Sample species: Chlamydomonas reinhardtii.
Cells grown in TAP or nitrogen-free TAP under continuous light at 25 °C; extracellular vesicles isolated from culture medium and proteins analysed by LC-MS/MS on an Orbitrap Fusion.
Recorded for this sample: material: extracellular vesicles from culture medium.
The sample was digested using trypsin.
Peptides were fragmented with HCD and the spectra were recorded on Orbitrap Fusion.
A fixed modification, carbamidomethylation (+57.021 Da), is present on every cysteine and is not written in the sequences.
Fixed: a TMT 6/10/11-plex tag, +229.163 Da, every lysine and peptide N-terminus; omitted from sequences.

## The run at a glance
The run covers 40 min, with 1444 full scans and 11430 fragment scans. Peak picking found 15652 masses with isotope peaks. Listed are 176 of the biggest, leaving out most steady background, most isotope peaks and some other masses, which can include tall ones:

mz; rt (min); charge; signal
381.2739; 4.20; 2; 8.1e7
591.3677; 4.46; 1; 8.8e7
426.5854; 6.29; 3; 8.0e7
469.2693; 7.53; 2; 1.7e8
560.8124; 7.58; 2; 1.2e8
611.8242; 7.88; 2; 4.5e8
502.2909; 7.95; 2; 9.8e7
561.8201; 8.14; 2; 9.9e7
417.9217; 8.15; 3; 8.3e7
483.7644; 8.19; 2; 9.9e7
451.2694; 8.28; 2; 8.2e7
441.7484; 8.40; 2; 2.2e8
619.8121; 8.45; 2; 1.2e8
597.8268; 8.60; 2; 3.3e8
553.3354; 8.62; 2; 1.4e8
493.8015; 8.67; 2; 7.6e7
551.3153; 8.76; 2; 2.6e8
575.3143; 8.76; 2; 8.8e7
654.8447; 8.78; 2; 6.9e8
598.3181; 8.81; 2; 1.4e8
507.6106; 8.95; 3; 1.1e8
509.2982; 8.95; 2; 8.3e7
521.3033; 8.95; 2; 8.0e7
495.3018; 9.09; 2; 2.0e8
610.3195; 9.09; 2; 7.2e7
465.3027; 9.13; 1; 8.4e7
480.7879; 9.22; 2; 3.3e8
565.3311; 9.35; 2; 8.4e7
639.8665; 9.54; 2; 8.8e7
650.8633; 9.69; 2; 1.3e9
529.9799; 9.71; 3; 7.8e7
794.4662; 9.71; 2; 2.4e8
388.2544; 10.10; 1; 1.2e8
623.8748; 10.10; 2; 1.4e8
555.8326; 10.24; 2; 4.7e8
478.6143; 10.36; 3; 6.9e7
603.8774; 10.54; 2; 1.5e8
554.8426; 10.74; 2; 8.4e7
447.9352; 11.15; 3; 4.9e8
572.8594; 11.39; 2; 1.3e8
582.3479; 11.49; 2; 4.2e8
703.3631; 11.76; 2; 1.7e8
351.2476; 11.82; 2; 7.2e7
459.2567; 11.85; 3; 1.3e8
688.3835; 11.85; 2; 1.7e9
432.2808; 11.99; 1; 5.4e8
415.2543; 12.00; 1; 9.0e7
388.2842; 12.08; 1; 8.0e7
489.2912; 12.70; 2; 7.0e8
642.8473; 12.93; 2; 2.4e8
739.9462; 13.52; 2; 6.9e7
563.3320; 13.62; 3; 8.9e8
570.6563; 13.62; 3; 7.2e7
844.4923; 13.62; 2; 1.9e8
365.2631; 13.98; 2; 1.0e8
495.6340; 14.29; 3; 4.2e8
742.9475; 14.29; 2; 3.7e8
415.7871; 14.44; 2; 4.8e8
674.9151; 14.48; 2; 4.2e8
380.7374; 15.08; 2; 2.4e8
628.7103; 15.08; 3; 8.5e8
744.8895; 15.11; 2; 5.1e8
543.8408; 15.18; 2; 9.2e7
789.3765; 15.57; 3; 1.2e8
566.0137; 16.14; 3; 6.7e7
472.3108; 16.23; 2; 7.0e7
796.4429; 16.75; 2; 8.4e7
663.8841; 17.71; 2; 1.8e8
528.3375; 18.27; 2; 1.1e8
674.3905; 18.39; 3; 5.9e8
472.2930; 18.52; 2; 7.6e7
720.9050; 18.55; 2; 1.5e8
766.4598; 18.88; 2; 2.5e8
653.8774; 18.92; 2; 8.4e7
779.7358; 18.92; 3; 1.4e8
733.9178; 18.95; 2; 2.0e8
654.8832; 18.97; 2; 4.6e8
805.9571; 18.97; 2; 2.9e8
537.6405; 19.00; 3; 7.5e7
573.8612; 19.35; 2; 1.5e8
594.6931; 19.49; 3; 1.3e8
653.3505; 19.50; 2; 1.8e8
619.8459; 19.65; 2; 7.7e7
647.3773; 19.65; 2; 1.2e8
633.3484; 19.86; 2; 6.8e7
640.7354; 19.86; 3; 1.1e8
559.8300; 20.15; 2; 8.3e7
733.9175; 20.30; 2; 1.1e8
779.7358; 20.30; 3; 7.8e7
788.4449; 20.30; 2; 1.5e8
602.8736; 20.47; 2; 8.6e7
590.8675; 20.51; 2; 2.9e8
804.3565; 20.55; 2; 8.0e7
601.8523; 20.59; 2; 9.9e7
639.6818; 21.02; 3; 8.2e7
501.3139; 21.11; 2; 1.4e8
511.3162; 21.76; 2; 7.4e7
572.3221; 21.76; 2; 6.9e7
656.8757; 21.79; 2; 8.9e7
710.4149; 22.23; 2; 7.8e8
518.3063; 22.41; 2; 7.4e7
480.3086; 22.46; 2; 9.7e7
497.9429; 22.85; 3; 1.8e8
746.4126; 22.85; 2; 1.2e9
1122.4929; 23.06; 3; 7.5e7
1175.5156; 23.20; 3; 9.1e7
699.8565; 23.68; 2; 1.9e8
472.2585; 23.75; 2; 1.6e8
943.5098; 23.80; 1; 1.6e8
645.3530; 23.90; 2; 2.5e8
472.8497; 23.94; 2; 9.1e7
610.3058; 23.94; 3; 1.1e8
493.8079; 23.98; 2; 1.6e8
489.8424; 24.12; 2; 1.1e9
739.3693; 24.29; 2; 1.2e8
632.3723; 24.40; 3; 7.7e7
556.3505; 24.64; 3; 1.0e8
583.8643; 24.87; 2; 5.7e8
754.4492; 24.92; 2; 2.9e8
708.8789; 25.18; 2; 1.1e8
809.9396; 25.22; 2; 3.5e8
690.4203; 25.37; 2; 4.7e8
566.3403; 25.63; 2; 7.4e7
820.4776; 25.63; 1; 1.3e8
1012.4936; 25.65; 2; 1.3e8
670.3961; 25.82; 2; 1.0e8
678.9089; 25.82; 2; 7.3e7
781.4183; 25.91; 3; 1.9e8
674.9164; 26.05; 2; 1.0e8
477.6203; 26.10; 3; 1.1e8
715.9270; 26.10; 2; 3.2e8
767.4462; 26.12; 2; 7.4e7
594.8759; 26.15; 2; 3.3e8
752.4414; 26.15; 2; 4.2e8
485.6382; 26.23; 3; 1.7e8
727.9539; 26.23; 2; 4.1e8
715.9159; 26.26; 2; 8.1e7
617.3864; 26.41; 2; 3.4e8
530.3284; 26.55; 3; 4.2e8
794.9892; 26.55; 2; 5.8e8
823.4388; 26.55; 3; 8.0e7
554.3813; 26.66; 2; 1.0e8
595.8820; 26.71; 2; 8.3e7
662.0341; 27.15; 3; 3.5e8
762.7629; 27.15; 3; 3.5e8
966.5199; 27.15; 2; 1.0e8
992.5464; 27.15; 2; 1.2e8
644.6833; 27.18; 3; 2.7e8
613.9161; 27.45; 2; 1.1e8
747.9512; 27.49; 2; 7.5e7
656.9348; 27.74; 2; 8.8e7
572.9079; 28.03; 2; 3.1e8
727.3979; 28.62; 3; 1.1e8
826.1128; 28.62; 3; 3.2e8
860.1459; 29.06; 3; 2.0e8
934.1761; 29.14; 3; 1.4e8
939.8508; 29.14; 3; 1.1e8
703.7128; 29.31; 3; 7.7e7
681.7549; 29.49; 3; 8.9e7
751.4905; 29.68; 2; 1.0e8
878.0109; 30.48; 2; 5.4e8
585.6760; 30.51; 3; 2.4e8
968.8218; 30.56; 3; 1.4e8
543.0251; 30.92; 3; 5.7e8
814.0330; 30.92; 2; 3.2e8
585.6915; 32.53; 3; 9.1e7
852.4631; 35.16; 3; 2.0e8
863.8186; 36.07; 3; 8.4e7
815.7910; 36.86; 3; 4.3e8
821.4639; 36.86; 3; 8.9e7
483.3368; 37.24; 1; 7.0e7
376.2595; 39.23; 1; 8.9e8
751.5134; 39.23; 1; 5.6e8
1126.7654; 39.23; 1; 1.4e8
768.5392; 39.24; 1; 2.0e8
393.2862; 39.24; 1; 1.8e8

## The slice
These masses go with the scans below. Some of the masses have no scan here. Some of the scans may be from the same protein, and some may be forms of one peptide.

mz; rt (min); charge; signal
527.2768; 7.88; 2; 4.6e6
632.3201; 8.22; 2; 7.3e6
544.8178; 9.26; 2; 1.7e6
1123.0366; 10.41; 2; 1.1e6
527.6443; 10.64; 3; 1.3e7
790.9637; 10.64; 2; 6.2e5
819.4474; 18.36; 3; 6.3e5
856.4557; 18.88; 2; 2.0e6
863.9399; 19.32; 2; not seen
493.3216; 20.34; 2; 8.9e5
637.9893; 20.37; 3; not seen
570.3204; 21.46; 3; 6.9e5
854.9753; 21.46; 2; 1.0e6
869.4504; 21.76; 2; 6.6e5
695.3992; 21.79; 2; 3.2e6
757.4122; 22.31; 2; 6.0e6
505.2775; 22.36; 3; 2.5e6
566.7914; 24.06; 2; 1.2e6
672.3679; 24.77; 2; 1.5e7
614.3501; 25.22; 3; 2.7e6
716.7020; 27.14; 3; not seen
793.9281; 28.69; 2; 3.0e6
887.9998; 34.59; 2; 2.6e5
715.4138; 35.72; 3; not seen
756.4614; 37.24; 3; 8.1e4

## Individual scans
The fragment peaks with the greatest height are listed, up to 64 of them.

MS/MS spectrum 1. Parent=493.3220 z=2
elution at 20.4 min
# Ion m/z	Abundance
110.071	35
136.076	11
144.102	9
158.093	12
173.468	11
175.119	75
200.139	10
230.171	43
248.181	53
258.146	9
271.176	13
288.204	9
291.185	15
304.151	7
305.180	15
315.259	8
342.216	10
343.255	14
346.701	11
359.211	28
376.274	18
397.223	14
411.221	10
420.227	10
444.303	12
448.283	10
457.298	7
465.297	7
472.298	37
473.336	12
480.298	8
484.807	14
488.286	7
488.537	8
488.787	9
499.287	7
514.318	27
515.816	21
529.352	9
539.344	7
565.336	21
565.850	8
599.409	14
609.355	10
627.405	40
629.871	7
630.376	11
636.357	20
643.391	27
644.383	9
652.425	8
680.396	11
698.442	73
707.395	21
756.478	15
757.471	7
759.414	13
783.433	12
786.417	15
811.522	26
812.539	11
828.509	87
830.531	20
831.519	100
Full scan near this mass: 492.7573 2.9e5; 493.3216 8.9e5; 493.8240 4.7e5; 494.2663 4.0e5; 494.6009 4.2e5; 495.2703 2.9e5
Top hit: LNGIALR
How sure: very likely, 95%
From: Glyceraldehyde-3-phosphate dehydrogenase A, chloroplastic (GAPA, P50362)
Assignments: 175.119 y1, 288.204 y2, 529.352 y5, 643.391 y6, 343.255 b1, 457.298 b2, 514.318 b3, 627.405 b4, 698.442 b5, 811.522 b6, 158.093 y1-NH3, 271.176 y2-NH3, 342.216 y3-NH3, 315.259 a1, 599.409 a4, 484.807 parent-NH3 2+, 230.171 intact tag

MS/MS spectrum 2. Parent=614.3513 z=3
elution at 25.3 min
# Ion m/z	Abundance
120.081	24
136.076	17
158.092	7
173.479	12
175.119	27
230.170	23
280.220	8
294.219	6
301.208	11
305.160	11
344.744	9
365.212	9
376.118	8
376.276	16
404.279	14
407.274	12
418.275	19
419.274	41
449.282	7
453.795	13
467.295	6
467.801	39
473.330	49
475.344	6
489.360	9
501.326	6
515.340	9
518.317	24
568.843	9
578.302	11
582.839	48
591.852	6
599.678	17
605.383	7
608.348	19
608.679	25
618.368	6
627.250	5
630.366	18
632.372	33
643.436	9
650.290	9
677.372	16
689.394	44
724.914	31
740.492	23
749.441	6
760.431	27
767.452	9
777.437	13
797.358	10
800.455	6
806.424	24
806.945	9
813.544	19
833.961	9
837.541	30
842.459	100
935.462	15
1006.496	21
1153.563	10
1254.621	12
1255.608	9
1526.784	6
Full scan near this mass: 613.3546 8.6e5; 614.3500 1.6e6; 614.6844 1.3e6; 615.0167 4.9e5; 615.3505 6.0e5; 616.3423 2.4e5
Top hit: KTFAEEVNAAFR
How sure: near certain, 99%
From: Glyceraldehyde-3-phosphate dehydrogenase A, chloroplastic (GAPA, P50362)
Assignments: 175.119 y1, 578.302 y5, 677.372 y6, 806.424 y7, 935.462 y8, 1006.496 y9, 1153.563 y10, 1254.621 y11, 294.219 b1 2+, 344.744 b2 2+, 418.275 b3 2+, 453.795 b4 2+, 518.317 b5 2+, 582.839 b6 2+, 632.372 b7 2+, 689.394 b8 2+, 724.914 b9 2+, 760.431 b10 2+, 833.961 b11 2+, 158.092 y1-NH3, 305.160 y2-NH3, 608.348 parent-H2O 3+, 608.679 parent-NH3 3+, 120.081 F immonium, 230.170 intact tag

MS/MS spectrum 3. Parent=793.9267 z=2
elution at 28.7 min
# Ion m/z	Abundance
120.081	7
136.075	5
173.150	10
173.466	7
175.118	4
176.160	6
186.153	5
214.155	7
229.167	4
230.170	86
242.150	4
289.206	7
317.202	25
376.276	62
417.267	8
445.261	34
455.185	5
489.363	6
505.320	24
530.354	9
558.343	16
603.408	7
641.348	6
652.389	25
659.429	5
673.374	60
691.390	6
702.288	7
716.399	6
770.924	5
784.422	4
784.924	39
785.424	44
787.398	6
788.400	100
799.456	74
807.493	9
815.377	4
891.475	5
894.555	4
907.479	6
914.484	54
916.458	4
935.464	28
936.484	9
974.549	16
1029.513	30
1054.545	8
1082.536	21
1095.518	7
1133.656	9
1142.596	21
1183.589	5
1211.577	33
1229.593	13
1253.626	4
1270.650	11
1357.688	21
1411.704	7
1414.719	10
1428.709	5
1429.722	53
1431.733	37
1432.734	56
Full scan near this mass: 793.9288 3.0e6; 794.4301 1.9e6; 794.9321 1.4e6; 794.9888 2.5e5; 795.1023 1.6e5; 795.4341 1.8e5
Top hit: SQLDDFFEK
How sure: near certain, 99%
From: Uncharacterized protein (CHLRE_16g677000v5, A0A2K3CVB0)
Assignments: 376.276 y1, 505.320 y2, 652.389 y3, 799.456 y4, 914.484 y5, 1029.513 y6, 1142.596 y7, 1270.650 y8, 317.202 b1, 445.261 b2, 558.343 b3, 673.374 b4, 788.400 b5, 935.464 b6, 1082.536 b7, 1211.577 b8, 1253.626 y8-NH3, 289.206 a1, 417.267 a2, 530.354 a3, 907.479 a6, 1054.545 a7, 1183.589 a8, 784.924 parent-H2O 2+, 785.424 parent-NH3 2+, 214.155 int(QL-CO), 242.150 int(QL), 120.081 F immonium, 230.170 intact tag

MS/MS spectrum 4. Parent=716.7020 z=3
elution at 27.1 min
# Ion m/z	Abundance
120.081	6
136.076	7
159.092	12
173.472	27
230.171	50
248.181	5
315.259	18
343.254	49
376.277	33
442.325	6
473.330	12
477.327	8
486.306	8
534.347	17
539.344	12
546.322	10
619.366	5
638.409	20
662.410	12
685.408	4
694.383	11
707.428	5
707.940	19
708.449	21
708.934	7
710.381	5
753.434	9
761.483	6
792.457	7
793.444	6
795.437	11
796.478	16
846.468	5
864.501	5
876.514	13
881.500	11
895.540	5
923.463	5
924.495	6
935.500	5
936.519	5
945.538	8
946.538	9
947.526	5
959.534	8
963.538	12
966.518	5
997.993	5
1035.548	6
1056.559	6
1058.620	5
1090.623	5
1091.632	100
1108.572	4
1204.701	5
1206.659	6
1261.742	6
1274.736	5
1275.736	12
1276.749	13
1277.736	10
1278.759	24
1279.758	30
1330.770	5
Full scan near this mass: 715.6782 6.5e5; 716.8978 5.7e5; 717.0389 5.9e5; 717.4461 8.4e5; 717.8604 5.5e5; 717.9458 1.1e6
Top hit: LVYGVDSWGM[+15.9949]TCGTK
How sure: near certain, 99%
From: Choline transporter-like protein (CHLRE_01g021500v5, A0A2K3E635)
Assignments: 376.277 y1, 477.327 y2, 534.347 y3, 694.383 y4, 795.437 y5, 343.254 b1, 442.325 b2, 662.410 b4, 761.483 b5, 876.514 b6, 963.538 b7, 1206.659 b9, 945.538 b7-H2O, 315.259 a1, 136.076 Y immonium, 159.092 W immonium, 230.171 intact tag

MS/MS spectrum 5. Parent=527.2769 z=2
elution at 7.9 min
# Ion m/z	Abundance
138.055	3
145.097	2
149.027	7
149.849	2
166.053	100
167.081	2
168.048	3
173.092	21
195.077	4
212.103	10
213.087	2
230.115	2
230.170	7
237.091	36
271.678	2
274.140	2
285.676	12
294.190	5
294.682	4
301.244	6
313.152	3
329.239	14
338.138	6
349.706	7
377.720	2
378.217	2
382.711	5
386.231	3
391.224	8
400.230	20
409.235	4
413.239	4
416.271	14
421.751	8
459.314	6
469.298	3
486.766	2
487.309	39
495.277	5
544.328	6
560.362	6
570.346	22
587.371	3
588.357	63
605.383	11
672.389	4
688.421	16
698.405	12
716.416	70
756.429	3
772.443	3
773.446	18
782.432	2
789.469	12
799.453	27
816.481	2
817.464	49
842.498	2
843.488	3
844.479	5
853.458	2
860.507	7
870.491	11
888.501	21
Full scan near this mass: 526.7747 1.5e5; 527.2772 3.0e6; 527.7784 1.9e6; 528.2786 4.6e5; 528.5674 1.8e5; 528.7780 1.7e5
Top hit: VSATQTAM[+15.9949]
How sure: near certain, 99%
From: Uncharacterized protein (CHLRE_11g475150v5, A8JFQ9)
Assignments: 166.053 y1, 237.091 y2, 338.138 y3, 329.239 b1, 416.271 b2, 487.309 b3, 588.357 b4, 716.416 b5, 817.464 b6, 888.501 b7, 173.092 y2-CH4SO, 274.140 y3-CH4SO, 469.298 b3-H2O, 570.346 b4-H2O, 698.405 b5-H2O, 799.453 b6-H2O, 870.491 b7-H2O, 301.244 a1, 459.314 a3, 560.362 a4, 688.421 a5, 789.469 a6, 860.507 a7, 495.277 parent-CH4SO 2+, 212.103 int(TQ-H2O), 230.115 int(TQ), 230.170 intact tag

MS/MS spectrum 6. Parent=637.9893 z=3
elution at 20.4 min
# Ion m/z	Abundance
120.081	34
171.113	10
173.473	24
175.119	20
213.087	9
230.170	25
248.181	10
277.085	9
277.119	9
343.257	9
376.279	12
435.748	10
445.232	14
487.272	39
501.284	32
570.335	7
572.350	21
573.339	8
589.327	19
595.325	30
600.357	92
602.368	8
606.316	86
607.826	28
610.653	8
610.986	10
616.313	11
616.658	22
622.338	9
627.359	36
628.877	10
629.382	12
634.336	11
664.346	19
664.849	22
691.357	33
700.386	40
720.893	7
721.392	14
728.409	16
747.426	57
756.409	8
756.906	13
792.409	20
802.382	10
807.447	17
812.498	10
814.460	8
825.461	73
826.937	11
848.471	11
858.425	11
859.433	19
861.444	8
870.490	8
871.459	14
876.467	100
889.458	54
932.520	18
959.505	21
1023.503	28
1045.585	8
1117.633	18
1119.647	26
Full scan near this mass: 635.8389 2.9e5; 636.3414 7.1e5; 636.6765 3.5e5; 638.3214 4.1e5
Top hit: EQIFEM[+15.9949]PTGGAAIM[+15.9949]R
How sure: near certain, 99%
From: Photosystem I reaction center subunit II, chloroplastic (psaD, Q39615)
Assignments: 175.119 y1, 634.336 y6, 691.357 y7, 792.409 y8, 889.458 y9, 445.232 y9 2+, 487.272 b2, 600.357 b3, 747.426 b4, 876.467 b5, 1023.503 b6, 570.335 y6-CH4SO, 627.359 y7-CH4SO, 728.409 y8-CH4SO, 825.461 y9-CH4SO, 859.433 b5-NH3, 959.505 b6-CH4SO, 848.471 a5, 616.658 parent-CH4SO 3+, 120.081 F immonium, 230.170 intact tag

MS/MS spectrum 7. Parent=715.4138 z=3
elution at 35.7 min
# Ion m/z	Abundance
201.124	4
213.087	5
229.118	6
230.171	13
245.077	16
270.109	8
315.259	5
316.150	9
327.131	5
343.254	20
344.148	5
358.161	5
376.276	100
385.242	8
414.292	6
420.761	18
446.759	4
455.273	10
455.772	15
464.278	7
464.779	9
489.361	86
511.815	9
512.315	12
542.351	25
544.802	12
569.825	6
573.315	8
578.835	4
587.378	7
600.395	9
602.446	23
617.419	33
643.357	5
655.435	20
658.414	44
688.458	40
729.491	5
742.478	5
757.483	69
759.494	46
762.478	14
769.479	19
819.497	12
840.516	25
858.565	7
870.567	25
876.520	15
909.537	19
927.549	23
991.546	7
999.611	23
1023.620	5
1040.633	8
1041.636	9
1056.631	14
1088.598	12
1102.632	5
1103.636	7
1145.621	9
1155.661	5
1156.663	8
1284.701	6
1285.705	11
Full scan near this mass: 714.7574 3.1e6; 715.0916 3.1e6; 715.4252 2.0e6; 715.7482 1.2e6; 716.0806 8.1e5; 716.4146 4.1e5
Top hit: LPFAVIEGPDGGCLIK
How sure: near certain, 99%
From: Uncharacterized protein (CHLRE_16g677000v5, A0A2K3CVB0)
Assignments: 376.276 y1, 489.361 y2, 602.446 y3, 762.478 y4, 819.497 y5, 876.520 y6, 991.546 y7, 1088.598 y8, 544.802 y8 2+, 1145.621 y9, 573.315 y9 2+, 343.254 b1, 587.378 b3, 658.414 b4, 757.483 b5, 870.567 b6, 999.611 b7, 1056.631 b8, 315.259 a1, 729.491 a5, 213.087 int(PD), 270.109 int(GPD), 327.131 int(GPDG), 230.171 intact tag
Looks chimeric with: IAQLNASIDEVAAQLK, 3+, precursor 714.76. Ions: 414.292 b2, 542.351 b3, 617.419 y3, 655.435 b4, 688.458 y4, 759.494 y5, 769.479 b5, 840.516 b6, 858.565 y6, 927.549 b7, 1040.633 b8, 1102.632 y8, 1155.661 b9, 1284.701 b10

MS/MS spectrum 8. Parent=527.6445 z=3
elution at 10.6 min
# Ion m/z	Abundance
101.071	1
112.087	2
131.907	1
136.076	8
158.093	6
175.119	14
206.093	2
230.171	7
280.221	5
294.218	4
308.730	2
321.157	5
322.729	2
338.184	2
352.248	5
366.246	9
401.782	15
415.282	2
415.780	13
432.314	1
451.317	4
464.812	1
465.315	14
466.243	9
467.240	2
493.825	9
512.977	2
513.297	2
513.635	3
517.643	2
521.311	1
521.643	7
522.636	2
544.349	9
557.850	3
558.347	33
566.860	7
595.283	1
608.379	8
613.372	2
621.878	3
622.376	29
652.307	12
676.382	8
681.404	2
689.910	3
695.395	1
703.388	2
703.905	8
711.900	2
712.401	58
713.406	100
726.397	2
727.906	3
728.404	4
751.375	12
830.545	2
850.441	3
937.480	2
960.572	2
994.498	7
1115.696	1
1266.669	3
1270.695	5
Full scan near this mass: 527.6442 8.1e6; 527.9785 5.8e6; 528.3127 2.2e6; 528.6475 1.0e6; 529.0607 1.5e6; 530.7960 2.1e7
Top hit: KGSVVGEQYR
How sure: near certain, 99%
From: Uncharacterized protein (CHLRE_11g475150v5, A8JFQ9)
Assignments: 175.119 y1, 338.184 y2, 466.243 y3, 595.283 y4, 652.307 y5, 751.375 y6, 850.441 y7, 937.480 y8, 994.498 y9, 294.218 b1 2+, 322.729 b2 2+, 366.246 b3 2+, 830.545 b4, 415.780 b4 2+, 465.315 b5 2+, 493.825 b6 2+, 1115.696 b7, 558.347 b7 2+, 622.376 b8 2+, 703.905 b9 2+, 158.093 y1-NH3, 321.157 y2-NH3, 613.372 b8-H2O 2+, 695.395 b9-NH3 2+, 521.643 parent-H2O 3+, 101.071 Q immonium, 112.087 R-NH3 immonium, 136.076 Y immonium, 230.171 intact tag

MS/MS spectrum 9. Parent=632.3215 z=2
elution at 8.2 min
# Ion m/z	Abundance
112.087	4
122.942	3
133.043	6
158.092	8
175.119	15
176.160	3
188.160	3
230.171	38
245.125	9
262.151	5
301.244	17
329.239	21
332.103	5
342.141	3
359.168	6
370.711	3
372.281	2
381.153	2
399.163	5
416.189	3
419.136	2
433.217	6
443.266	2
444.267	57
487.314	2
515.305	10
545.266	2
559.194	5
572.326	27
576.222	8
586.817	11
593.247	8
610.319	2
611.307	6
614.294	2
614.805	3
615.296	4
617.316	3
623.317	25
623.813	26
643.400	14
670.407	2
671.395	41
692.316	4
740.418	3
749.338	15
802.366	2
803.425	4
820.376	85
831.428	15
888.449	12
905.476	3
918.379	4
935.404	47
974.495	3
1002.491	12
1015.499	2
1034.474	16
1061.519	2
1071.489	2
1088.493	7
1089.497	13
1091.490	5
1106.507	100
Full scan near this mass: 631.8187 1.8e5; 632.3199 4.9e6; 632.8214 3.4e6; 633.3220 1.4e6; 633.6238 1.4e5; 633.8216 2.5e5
Top hit: VDAGVCGNSR
How sure: near certain, 99%
From: Pherophorin domain-containing protein (CHLRE_02g094450v5, A0A2K3E1H8)
Assignments: 175.119 y1, 262.151 y2, 433.217 y4, 593.247 y5, 692.316 y6, 749.338 y7, 820.376 y8, 935.404 y9, 329.239 b1, 444.267 b2, 515.305 b3, 572.326 b4, 671.395 b5, 831.428 b6, 888.449 b7, 1002.491 b8, 158.092 y1-NH3, 245.125 y2-NH3, 359.168 y3-NH3, 416.189 y4-NH3, 576.222 y5-NH3, 802.366 y8-H2O, 918.379 y9-NH3, 301.244 a1, 487.314 a3, 643.400 a5, 803.425 a6, 974.495 a8, 623.317 parent-H2O 2+, 623.813 parent-NH3 2+, 332.103 int(CGN), 419.136 int(CGNS), 112.087 R-NH3 immonium, 133.043 C(cam) immonium, 230.171 intact tag

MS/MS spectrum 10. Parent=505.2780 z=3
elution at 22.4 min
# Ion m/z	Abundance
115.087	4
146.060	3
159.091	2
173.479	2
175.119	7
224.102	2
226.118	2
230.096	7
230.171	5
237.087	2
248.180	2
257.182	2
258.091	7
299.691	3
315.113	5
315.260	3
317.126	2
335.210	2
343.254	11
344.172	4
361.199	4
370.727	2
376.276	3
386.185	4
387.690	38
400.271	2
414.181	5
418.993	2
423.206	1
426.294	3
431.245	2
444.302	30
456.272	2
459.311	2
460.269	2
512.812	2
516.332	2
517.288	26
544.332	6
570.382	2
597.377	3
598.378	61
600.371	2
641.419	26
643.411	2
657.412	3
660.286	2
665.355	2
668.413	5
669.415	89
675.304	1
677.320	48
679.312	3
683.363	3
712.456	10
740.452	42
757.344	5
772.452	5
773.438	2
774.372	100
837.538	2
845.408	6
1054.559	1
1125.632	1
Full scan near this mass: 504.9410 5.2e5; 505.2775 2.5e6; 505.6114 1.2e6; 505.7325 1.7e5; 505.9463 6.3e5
Top hit: LTPGAAPCGVWR
How sure: near certain, 99%
From: Pherophorin domain-containing protein (CHLRE_02g094450v5, A0A2K3E1H8)
Assignments: 175.119 y1, 361.199 y2, 460.269 y3, 517.288 y4, 677.320 y5, 774.372 y6, 387.690 y6 2+, 845.408 y7, 423.206 y7 2+, 343.254 b1, 444.302 b2, 598.378 b4, 669.415 b5, 740.452 b6, 1054.559 b9, 344.172 y2-NH3, 757.344 y6-NH3, 426.294 b2-H2O, 315.260 a1, 570.382 a4, 641.419 a5, 712.456 a6, 226.118 int(PGA), 230.096 int(PC-CO), 258.091 int(PC), 315.113 int(PCG), 317.126 int(CGV), 414.181 int(PCGV), 159.091 W immonium, 230.171 intact tag

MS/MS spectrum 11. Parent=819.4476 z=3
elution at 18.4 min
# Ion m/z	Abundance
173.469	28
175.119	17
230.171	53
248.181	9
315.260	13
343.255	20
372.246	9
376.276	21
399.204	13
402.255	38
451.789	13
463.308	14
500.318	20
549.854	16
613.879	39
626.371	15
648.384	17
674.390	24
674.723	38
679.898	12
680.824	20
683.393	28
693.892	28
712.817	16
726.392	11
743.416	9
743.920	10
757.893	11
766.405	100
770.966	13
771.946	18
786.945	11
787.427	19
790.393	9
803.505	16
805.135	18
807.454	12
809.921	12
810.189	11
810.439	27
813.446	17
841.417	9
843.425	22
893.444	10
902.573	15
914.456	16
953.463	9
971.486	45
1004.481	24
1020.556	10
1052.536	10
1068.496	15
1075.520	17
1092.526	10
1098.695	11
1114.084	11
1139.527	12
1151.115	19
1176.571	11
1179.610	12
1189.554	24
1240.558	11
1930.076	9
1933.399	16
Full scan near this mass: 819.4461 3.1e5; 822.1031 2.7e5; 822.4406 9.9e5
Top hit: KTDVPVQCVGACGYSK
How sure: near certain, 99%
From: Uncharacterized protein (CHLRE_16g677000v5, A0A2K3CVB0)
Assignments: 376.276 y1, 463.308 y2, 626.371 y3, 683.393 y4, 843.425 y5, 914.456 y6, 971.486 y7, 803.505 b3, 402.255 b3 2+, 902.573 b4, 451.789 b4 2+, 500.318 b5 2+, 1098.695 b6, 549.854 b6 2+, 613.879 b7 2+, 693.892 b8 2+, 771.946 b10 2+, 807.454 b11 2+, 953.463 y7-H2O, 1052.536 y8-H2O, 813.446 parent-H2O 3+, 230.171 intact tag

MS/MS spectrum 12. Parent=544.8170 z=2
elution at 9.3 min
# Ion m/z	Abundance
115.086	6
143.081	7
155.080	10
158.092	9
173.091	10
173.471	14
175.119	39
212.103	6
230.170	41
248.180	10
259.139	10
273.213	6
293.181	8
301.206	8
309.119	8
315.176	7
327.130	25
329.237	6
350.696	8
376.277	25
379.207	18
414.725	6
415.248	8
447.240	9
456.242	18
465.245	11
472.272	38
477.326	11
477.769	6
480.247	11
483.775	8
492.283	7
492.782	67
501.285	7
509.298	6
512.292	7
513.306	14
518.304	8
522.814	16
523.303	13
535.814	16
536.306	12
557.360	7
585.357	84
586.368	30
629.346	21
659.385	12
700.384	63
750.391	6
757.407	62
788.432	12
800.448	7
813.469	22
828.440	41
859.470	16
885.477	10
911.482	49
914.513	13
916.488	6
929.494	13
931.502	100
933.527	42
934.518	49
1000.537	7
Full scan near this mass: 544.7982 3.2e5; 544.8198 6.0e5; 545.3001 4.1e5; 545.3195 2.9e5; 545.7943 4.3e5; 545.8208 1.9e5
Top hit: AEAQALTR
How sure: very likely, 95%
From: WSC domain-containing protein (CHLRE_12g491952v5, A0A2K3D216)
Assignments: 175.119 y1, 659.385 y6, 788.432 y7, 301.206 b1, 501.285 b3, 629.346 b4, 700.384 b5, 813.469 b6, 914.513 b7, 158.092 y1-NH3, 259.139 y2-NH3, 273.213 a1, 535.814 parent-H2O 2+, 536.306 parent-NH3 2+, 230.170 intact tag

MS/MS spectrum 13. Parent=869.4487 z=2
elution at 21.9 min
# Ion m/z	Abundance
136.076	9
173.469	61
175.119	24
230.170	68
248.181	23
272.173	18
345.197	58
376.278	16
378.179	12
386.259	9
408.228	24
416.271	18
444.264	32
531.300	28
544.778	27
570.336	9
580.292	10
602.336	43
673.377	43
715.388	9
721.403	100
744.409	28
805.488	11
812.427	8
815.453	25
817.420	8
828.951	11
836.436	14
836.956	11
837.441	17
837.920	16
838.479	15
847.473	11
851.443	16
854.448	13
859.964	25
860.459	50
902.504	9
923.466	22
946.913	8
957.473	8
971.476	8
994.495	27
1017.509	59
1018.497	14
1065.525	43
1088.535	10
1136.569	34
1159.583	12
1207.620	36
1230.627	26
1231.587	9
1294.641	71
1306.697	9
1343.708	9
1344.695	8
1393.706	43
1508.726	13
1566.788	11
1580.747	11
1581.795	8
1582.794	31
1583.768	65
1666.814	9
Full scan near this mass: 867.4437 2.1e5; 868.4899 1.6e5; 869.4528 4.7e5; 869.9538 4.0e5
Top hit: DVSAAAASDAAALYGR
How sure: very likely, 90%
From: Flagellar associated protein (CHLRE_02g080150v5, A0A2K3E0I7)
Assignments: 175.119 y1, 721.403 y7, 836.436 y8, 923.466 y9, 994.495 y10, 1065.525 y11, 1136.569 y12, 1207.620 y13, 1294.641 y14, 1393.706 y15, 345.197 b1, 444.264 b2, 531.300 b3, 602.336 b4, 673.377 b5, 744.409 b6, 815.453 b7, 1017.509 b9, 1088.535 b10, 1159.583 b11, 1230.627 b12, 1343.708 b13, 378.179 y3-NH3, 416.271 a2, 860.459 parent-H2O 2+, 136.076 Y immonium, 230.170 intact tag

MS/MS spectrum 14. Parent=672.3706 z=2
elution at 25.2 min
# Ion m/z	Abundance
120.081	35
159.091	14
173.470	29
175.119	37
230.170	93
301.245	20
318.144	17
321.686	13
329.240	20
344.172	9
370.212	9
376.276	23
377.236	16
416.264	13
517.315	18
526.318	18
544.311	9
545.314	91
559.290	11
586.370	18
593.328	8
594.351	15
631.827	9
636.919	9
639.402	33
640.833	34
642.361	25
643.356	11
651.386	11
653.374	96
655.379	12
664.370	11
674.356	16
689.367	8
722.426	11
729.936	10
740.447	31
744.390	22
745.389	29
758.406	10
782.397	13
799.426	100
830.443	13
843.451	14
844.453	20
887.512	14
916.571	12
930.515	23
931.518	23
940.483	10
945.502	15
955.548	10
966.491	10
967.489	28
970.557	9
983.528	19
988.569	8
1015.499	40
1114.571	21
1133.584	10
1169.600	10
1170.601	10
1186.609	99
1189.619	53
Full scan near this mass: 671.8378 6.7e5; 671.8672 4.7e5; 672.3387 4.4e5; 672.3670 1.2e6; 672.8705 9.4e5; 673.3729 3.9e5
Top hit: VSEPPPFWR
How sure: near certain, 99%
From: WSC domain-containing protein (CHLRE_12g491952v5, A0A2K3D216)
Assignments: 175.119 y1, 799.426 y6, 1015.499 y8, 329.240 b1, 416.264 b2, 545.314 b3, 642.361 b4, 983.528 b7, 1169.600 b8, 344.172 y2-NH3, 782.397 y6-NH3, 301.245 a1, 517.315 a3, 955.548 a7, 120.081 F immonium, 159.091 W immonium, 230.170 intact tag, 1170.601 b8 isotope

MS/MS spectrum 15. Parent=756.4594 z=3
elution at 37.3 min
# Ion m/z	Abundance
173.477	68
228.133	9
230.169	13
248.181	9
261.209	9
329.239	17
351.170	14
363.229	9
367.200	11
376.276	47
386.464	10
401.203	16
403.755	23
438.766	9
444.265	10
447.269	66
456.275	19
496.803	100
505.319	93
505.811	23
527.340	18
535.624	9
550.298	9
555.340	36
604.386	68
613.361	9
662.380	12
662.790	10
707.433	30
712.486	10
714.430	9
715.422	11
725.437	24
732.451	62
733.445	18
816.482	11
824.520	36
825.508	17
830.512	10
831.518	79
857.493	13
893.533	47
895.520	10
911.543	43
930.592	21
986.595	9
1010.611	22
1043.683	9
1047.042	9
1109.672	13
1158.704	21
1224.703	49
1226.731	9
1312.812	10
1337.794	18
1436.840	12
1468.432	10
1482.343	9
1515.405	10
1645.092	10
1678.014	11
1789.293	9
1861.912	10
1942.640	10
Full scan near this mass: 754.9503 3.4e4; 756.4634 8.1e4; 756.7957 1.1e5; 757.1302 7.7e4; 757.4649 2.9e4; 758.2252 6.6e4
Top hit: VPTPTVSVVDLVVQVEK
How sure: near certain, 99%
From: Glyceraldehyde-3-phosphate dehydrogenase A, chloroplastic (GAPA, P50362)
Assignments: 376.276 y1, 505.319 y2, 604.386 y3, 732.451 y4, 831.518 y5, 930.592 y6, 1043.683 y7, 1158.704 y8, 329.239 b1, 527.340 b3, 725.437 b5, 824.520 b6, 911.543 b7, 1010.611 b8, 1109.672 b9, 1224.703 b10, 1337.794 b11, 1436.840 b12, 714.430 y4-H2O, 715.422 y4-NH3, 707.433 b5-H2O, 893.533 b7-H2O, 228.133 int(VQ), 401.203 int(SVVD), 230.169 intact tag

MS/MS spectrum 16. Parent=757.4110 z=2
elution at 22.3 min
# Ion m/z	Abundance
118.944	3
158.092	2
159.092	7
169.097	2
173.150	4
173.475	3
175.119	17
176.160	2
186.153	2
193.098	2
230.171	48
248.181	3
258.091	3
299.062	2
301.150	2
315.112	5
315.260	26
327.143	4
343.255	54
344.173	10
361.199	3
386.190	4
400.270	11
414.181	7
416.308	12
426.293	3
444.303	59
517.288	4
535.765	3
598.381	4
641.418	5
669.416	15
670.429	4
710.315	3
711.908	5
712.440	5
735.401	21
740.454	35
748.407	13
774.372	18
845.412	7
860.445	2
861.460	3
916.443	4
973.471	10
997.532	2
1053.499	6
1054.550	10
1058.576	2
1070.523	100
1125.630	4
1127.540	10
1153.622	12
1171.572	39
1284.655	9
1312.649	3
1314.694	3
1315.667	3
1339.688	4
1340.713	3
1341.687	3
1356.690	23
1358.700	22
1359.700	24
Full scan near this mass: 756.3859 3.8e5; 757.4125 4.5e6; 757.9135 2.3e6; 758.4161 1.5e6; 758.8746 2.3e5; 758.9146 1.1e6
Same neutral mass as scan 10, at another charge and at about the same time. Shared peaks include that scan's b5, b6, b9, y1, y2, y4, y6 and y7.
Top hit: LTPGAAPCGVWR
How sure: near certain, 99%
From: Pherophorin domain-containing protein (CHLRE_02g094450v5, A0A2K3E1H8)
Assignments: 175.119 y1, 361.199 y2, 517.288 y4, 774.372 y6, 845.412 y7, 916.443 y8, 973.471 y9, 1070.523 y10, 535.765 y10 2+, 1171.572 y11, 343.255 b1, 444.303 b2, 598.381 b4, 669.416 b5, 740.454 b6, 997.532 b8, 1054.550 b9, 1153.622 b10, 158.092 y1-NH3, 344.173 y2-NH3, 1053.499 y10-NH3, 426.293 b2-H2O, 315.260 a1, 416.308 a2, 641.418 a5, 1125.630 a10, 748.407 parent-H2O 2+, 169.097 int(AP), 258.091 int(PC), 315.112 int(PCG), 414.181 int(PCGV), 159.092 W immonium, 230.171 intact tag

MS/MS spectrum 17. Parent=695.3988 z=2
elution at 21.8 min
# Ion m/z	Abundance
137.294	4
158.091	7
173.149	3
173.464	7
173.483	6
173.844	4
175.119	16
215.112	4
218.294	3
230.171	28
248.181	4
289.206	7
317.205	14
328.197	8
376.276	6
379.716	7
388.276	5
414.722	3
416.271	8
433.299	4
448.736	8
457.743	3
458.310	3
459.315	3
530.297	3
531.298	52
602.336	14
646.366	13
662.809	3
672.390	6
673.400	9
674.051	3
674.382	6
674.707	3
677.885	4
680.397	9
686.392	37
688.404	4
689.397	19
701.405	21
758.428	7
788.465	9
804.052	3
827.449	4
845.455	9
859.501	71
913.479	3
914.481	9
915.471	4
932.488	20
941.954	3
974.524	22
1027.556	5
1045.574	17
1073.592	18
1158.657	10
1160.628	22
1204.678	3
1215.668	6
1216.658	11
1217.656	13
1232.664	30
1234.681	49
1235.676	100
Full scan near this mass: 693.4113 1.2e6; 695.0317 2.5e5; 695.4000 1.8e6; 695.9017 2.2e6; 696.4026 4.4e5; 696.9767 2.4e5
Top hit: SVDAVGSSLLGR
How sure: near certain, 99%
From: Flagellar associated protein (CHLRE_02g080150v5, A0A2K3E0I7)
Assignments: 175.119 y1, 458.310 y4, 689.397 y7, 788.465 y8, 859.501 y9, 974.524 y10, 1073.592 y11, 317.205 b1, 416.271 b2, 531.298 b3, 602.336 b4, 701.405 b5, 758.428 b6, 845.455 b7, 932.488 b8, 1045.574 b9, 1158.657 b10, 158.091 y1-NH3, 215.112 y2-NH3, 328.197 y3-NH3, 827.449 b7-H2O, 914.481 b8-H2O, 1027.556 b9-H2O, 289.206 a1, 388.276 a2, 686.392 parent-H2O 2+, 230.171 intact tag

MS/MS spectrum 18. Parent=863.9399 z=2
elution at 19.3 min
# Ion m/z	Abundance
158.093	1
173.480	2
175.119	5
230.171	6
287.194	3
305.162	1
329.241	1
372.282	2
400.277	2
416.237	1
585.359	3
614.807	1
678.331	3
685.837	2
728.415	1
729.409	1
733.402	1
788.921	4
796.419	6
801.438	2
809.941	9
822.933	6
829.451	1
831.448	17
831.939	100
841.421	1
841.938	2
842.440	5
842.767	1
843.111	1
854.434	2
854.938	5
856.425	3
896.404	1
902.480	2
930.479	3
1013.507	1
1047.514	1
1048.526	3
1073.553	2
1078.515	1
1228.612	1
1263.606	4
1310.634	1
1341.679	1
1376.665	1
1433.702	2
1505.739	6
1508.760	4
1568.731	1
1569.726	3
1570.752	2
Top hit: GIGQSEEM[+15.9949]NTLFR
How sure: very likely, 90%
From: HTH La-type RNA-binding domain-containing protein (CHLRE_10g441200v5, A0A2K3DAI3)
Assignments: 175.119 y1, 287.194 b1, 400.277 b2, 585.359 b4, 801.438 b6, 930.479 b7, 158.093 y1-NH3, 305.162 y2-NH3, 733.402 y6-CH4SO, 1263.606 y11-CH4SO, 1228.612 b10-CH4SO, 372.282 a2, 902.480 a7, 831.939 parent-CH4SO 2+, 854.938 parent-H2O 2+, 230.171 intact tag

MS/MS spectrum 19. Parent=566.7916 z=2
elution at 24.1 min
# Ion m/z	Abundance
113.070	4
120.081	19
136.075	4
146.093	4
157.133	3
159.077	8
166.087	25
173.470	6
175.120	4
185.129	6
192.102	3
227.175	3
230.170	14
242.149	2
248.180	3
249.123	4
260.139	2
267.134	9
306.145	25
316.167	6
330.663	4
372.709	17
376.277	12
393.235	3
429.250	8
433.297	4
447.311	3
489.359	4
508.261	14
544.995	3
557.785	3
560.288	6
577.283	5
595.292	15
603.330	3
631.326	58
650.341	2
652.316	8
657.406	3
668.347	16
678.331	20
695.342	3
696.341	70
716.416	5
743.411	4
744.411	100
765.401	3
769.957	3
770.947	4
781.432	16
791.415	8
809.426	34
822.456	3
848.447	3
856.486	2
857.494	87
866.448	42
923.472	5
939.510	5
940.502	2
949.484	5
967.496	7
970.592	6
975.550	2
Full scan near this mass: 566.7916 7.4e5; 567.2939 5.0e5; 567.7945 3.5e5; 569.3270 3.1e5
Top hit: YDSTLGTF
How sure: near certain, 99%
From: Glyceraldehyde-3-phosphate dehydrogenase A, chloroplastic (GAPA, P50362)
Assignments: 166.087 y1, 267.134 y2, 393.235 b1, 508.261 b2, 595.292 b3, 696.341 b4, 809.426 b5, 866.448 b6, 967.496 b7, 249.123 y2-H2O, 306.145 y3-H2O, 577.283 b3-H2O, 678.331 b4-H2O, 791.415 b5-H2O, 949.484 b7-H2O, 668.347 a4, 781.432 a5, 557.785 parent-H2O 2+, 159.077 int(GT), 120.081 F immonium, 136.075 Y immonium, 230.170 intact tag

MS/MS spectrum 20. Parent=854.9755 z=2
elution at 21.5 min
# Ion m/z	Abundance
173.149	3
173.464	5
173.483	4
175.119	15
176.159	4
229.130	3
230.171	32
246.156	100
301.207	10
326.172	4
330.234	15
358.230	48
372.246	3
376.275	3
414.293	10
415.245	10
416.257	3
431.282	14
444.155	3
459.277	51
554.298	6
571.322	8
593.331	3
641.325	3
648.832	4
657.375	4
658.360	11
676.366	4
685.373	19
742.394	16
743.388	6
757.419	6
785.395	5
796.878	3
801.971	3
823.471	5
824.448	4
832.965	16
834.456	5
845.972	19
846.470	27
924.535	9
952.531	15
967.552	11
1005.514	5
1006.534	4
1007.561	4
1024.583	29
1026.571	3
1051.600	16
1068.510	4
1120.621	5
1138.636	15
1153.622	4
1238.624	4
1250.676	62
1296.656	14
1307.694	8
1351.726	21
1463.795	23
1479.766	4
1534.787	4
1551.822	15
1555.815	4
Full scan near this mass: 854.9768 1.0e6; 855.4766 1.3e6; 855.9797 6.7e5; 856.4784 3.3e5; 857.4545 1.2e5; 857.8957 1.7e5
Top hit: QTPEGPIVSPLDAR
How sure: near certain, 99%
From: Myosin heavy chain (CHLRE_16g658650v5, A0A2K3CTD1)
Assignments: 175.119 y1, 246.156 y2, 571.322 y5, 757.419 y7, 967.552 y9, 1024.583 y10, 1153.622 y11, 1250.676 y12, 1351.726 y13, 676.366 y13 2+, 358.230 b1, 459.277 b2, 685.373 b4, 742.394 b5, 952.531 b7, 1051.600 b8, 1138.636 b9, 1463.795 b12, 229.130 y2-NH3, 554.298 y5-NH3, 641.325 y6-NH3, 1007.561 y10-NH3, 1120.621 b9-H2O, 330.234 a1, 431.282 a2, 657.375 a4, 924.535 a7, 845.972 parent-H2O 2+, 846.470 parent-NH3 2+, 326.172 int(PLD), 593.331 int(PEGPIV), 230.171 intact tag

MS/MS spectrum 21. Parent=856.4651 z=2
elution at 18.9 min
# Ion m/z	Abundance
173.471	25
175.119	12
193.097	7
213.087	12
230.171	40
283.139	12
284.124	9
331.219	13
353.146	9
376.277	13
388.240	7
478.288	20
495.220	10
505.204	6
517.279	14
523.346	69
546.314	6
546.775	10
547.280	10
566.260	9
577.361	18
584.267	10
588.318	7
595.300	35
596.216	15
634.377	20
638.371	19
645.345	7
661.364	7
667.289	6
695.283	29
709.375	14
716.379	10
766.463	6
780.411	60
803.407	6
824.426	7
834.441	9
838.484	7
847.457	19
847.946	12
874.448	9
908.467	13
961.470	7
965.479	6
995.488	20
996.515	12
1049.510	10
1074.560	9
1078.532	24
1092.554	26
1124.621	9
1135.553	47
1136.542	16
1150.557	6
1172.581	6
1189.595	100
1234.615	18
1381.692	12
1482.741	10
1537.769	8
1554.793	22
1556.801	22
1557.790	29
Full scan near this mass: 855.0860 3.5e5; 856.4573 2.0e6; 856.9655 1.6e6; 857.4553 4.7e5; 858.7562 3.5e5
Top hit: SAEAGASASLN[+0.9840]FK
How sure: near certain, 99%
From: Choline transporter-like protein (CHLRE_01g021500v5, A0A2K3E635)
Assignments: 376.277 y1, 523.346 y2, 638.371 y3, 838.484 y5, 1124.621 y9, 388.240 b2, 517.279 b3, 588.318 b4, 645.345 b5, 716.379 b6, 803.407 b7, 874.448 b8, 961.470 b9, 1074.560 b10, 1189.595 b11, 1172.581 b11-NH3, 847.457 parent-H2O 2+, 847.946 parent-NH3 2+, 230.171 intact tag

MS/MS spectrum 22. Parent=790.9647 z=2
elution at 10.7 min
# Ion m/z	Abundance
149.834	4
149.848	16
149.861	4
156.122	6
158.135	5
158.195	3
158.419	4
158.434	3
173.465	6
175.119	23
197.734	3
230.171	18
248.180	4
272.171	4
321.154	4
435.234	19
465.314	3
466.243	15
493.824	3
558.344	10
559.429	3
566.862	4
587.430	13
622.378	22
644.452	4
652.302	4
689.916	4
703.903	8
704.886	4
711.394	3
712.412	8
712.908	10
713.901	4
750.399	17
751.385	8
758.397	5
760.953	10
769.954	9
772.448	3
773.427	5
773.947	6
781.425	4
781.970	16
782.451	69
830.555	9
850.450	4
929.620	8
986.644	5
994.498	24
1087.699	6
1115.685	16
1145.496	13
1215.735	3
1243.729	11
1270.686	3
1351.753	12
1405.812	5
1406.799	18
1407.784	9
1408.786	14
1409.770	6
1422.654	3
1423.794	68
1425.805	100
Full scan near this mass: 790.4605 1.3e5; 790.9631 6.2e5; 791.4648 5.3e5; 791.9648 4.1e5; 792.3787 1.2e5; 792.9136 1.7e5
The same neutral mass as scan 8, in a different charge state and at about the same time. Recurring here: scan 8's b8 2+, b9 2+, y1, y3, y5, y6, y7 and y9.
Top hit: KGSVVGEQYR
How sure: near certain, 99%
From: Uncharacterized protein (CHLRE_11g475150v5, A8JFQ9)
Assignments: 175.119 y1, 466.243 y3, 652.302 y5, 751.385 y6, 850.450 y7, 994.498 y9, 587.430 b1, 644.452 b2, 830.555 b4, 929.620 b5, 465.314 b5 2+, 986.644 b6, 493.824 b6 2+, 1115.685 b7, 558.344 b7 2+, 1243.729 b8, 622.378 b8 2+, 1406.799 b9, 703.903 b9 2+, 321.154 y2-NH3, 559.429 a1, 781.970 parent-H2O 2+, 782.451 parent-NH3 2+, 230.171 intact tag

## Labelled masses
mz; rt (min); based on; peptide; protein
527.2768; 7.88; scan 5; VSATQTAM[+15.9949]; Uncharacterized protein (A8JFQ9)
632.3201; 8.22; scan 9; VDAGVCGNSR; Pherophorin domain-containing protein (A0A2K3E1H8)
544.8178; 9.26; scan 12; AEAQALTR; WSC domain-containing protein (A0A2K3D216)
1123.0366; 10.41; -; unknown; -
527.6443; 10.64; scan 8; KGSVVGEQYR; Uncharacterized protein (A8JFQ9)
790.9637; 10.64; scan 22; KGSVVGEQYR; Uncharacterized protein (A8JFQ9)
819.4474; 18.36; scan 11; KTDVPVQCVGACGYSK; Uncharacterized protein (A0A2K3CVB0)
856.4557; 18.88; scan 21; SAEAGASASLN[+0.9840]FK; Choline transporter-like protein (A0A2K3E635)
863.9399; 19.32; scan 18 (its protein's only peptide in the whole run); GIGQSEEM[+15.9949]NTLFR; HTH La-type RNA-binding domain-containing protein (A0A2K3DAI3) (rests on one peptide)
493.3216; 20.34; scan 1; LNGIALR; GAPA
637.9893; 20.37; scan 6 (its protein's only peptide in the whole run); EQIFEM[+15.9949]PTGGAAIM[+15.9949]R; psaD (rests on one peptide)
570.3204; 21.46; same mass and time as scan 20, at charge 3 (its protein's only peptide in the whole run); QTPEGPIVSPLDAR; Myosin heavy chain (A0A2K3CTD1) (rests on one peptide)
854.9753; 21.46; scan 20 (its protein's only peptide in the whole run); QTPEGPIVSPLDAR; Myosin heavy chain (A0A2K3CTD1) (rests on one peptide)
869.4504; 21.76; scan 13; DVSAAAASDAAALYGR; Flagellar associated protein (A0A2K3E0I7)
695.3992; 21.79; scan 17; SVDAVGSSLLGR; Flagellar associated protein (A0A2K3E0I7)
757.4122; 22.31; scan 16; LTPGAAPCGVWR; Pherophorin domain-containing protein (A0A2K3E1H8)
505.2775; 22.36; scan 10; LTPGAAPCGVWR; Pherophorin domain-containing protein (A0A2K3E1H8)
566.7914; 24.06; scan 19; YDSTLGTF; GAPA
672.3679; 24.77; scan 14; VSEPPPFWR; WSC domain-containing protein (A0A2K3D216)
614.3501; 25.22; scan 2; KTFAEEVNAAFR; GAPA
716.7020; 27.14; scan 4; LVYGVDSWGM[+15.9949]TCGTK; Choline transporter-like protein (A0A2K3E635)
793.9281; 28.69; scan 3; SQLDDFFEK; Uncharacterized protein (A0A2K3CVB0)
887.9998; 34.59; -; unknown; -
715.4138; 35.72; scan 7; LPFAVIEGPDGGCLIK; Uncharacterized protein (A0A2K3CVB0)
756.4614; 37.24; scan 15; VPTPTVSVVDLVVQVEK; GAPA

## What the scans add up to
- Scans 1, 2, 15 and 19: 4 peptides of Glyceraldehyde-3-phosphate dehydrogenase A, chloroplastic (GAPA, P50362). These scans cover residues 84-91 and 265-300 of its 374 residues.
- Scans 3, 7 and 11: 3 peptides of Uncharacterized protein (CHLRE_16g677000v5, A0A2K3CVB0). These scans cover residues 61-76 and 520-544 of its 774 residues.
- Scans 4 and 21: 2 peptides of Choline transporter-like protein (CHLRE_01g021500v5, A0A2K3E635). These scans cover residues 52-66 and 443-455 of its 803 residues.
- Scans 5, 8 and 22: 2 peptides of Uncharacterized protein (CHLRE_11g475150v5, A8JFQ9). These scans cover residues 17-26 and 284-291 of its 361 residues.
- Scans 9, 10 and 16: 2 peptides of Pherophorin domain-containing protein (CHLRE_02g094450v5, A0A2K3E1H8). These scans cover residues 614-625 and 679-688 of its 819 residues.
- Scans 12 and 14: 2 peptides of WSC domain-containing protein (CHLRE_12g491952v5, A0A2K3D216). These scans cover residues 1899-1907 and 2357-2364 of its 2674 residues.
- Scans 13 and 17: 2 peptides of Flagellar associated protein (CHLRE_02g080150v5, A0A2K3E0I7). These scans cover residues 334-349 and 613-624 of its 1073 residues.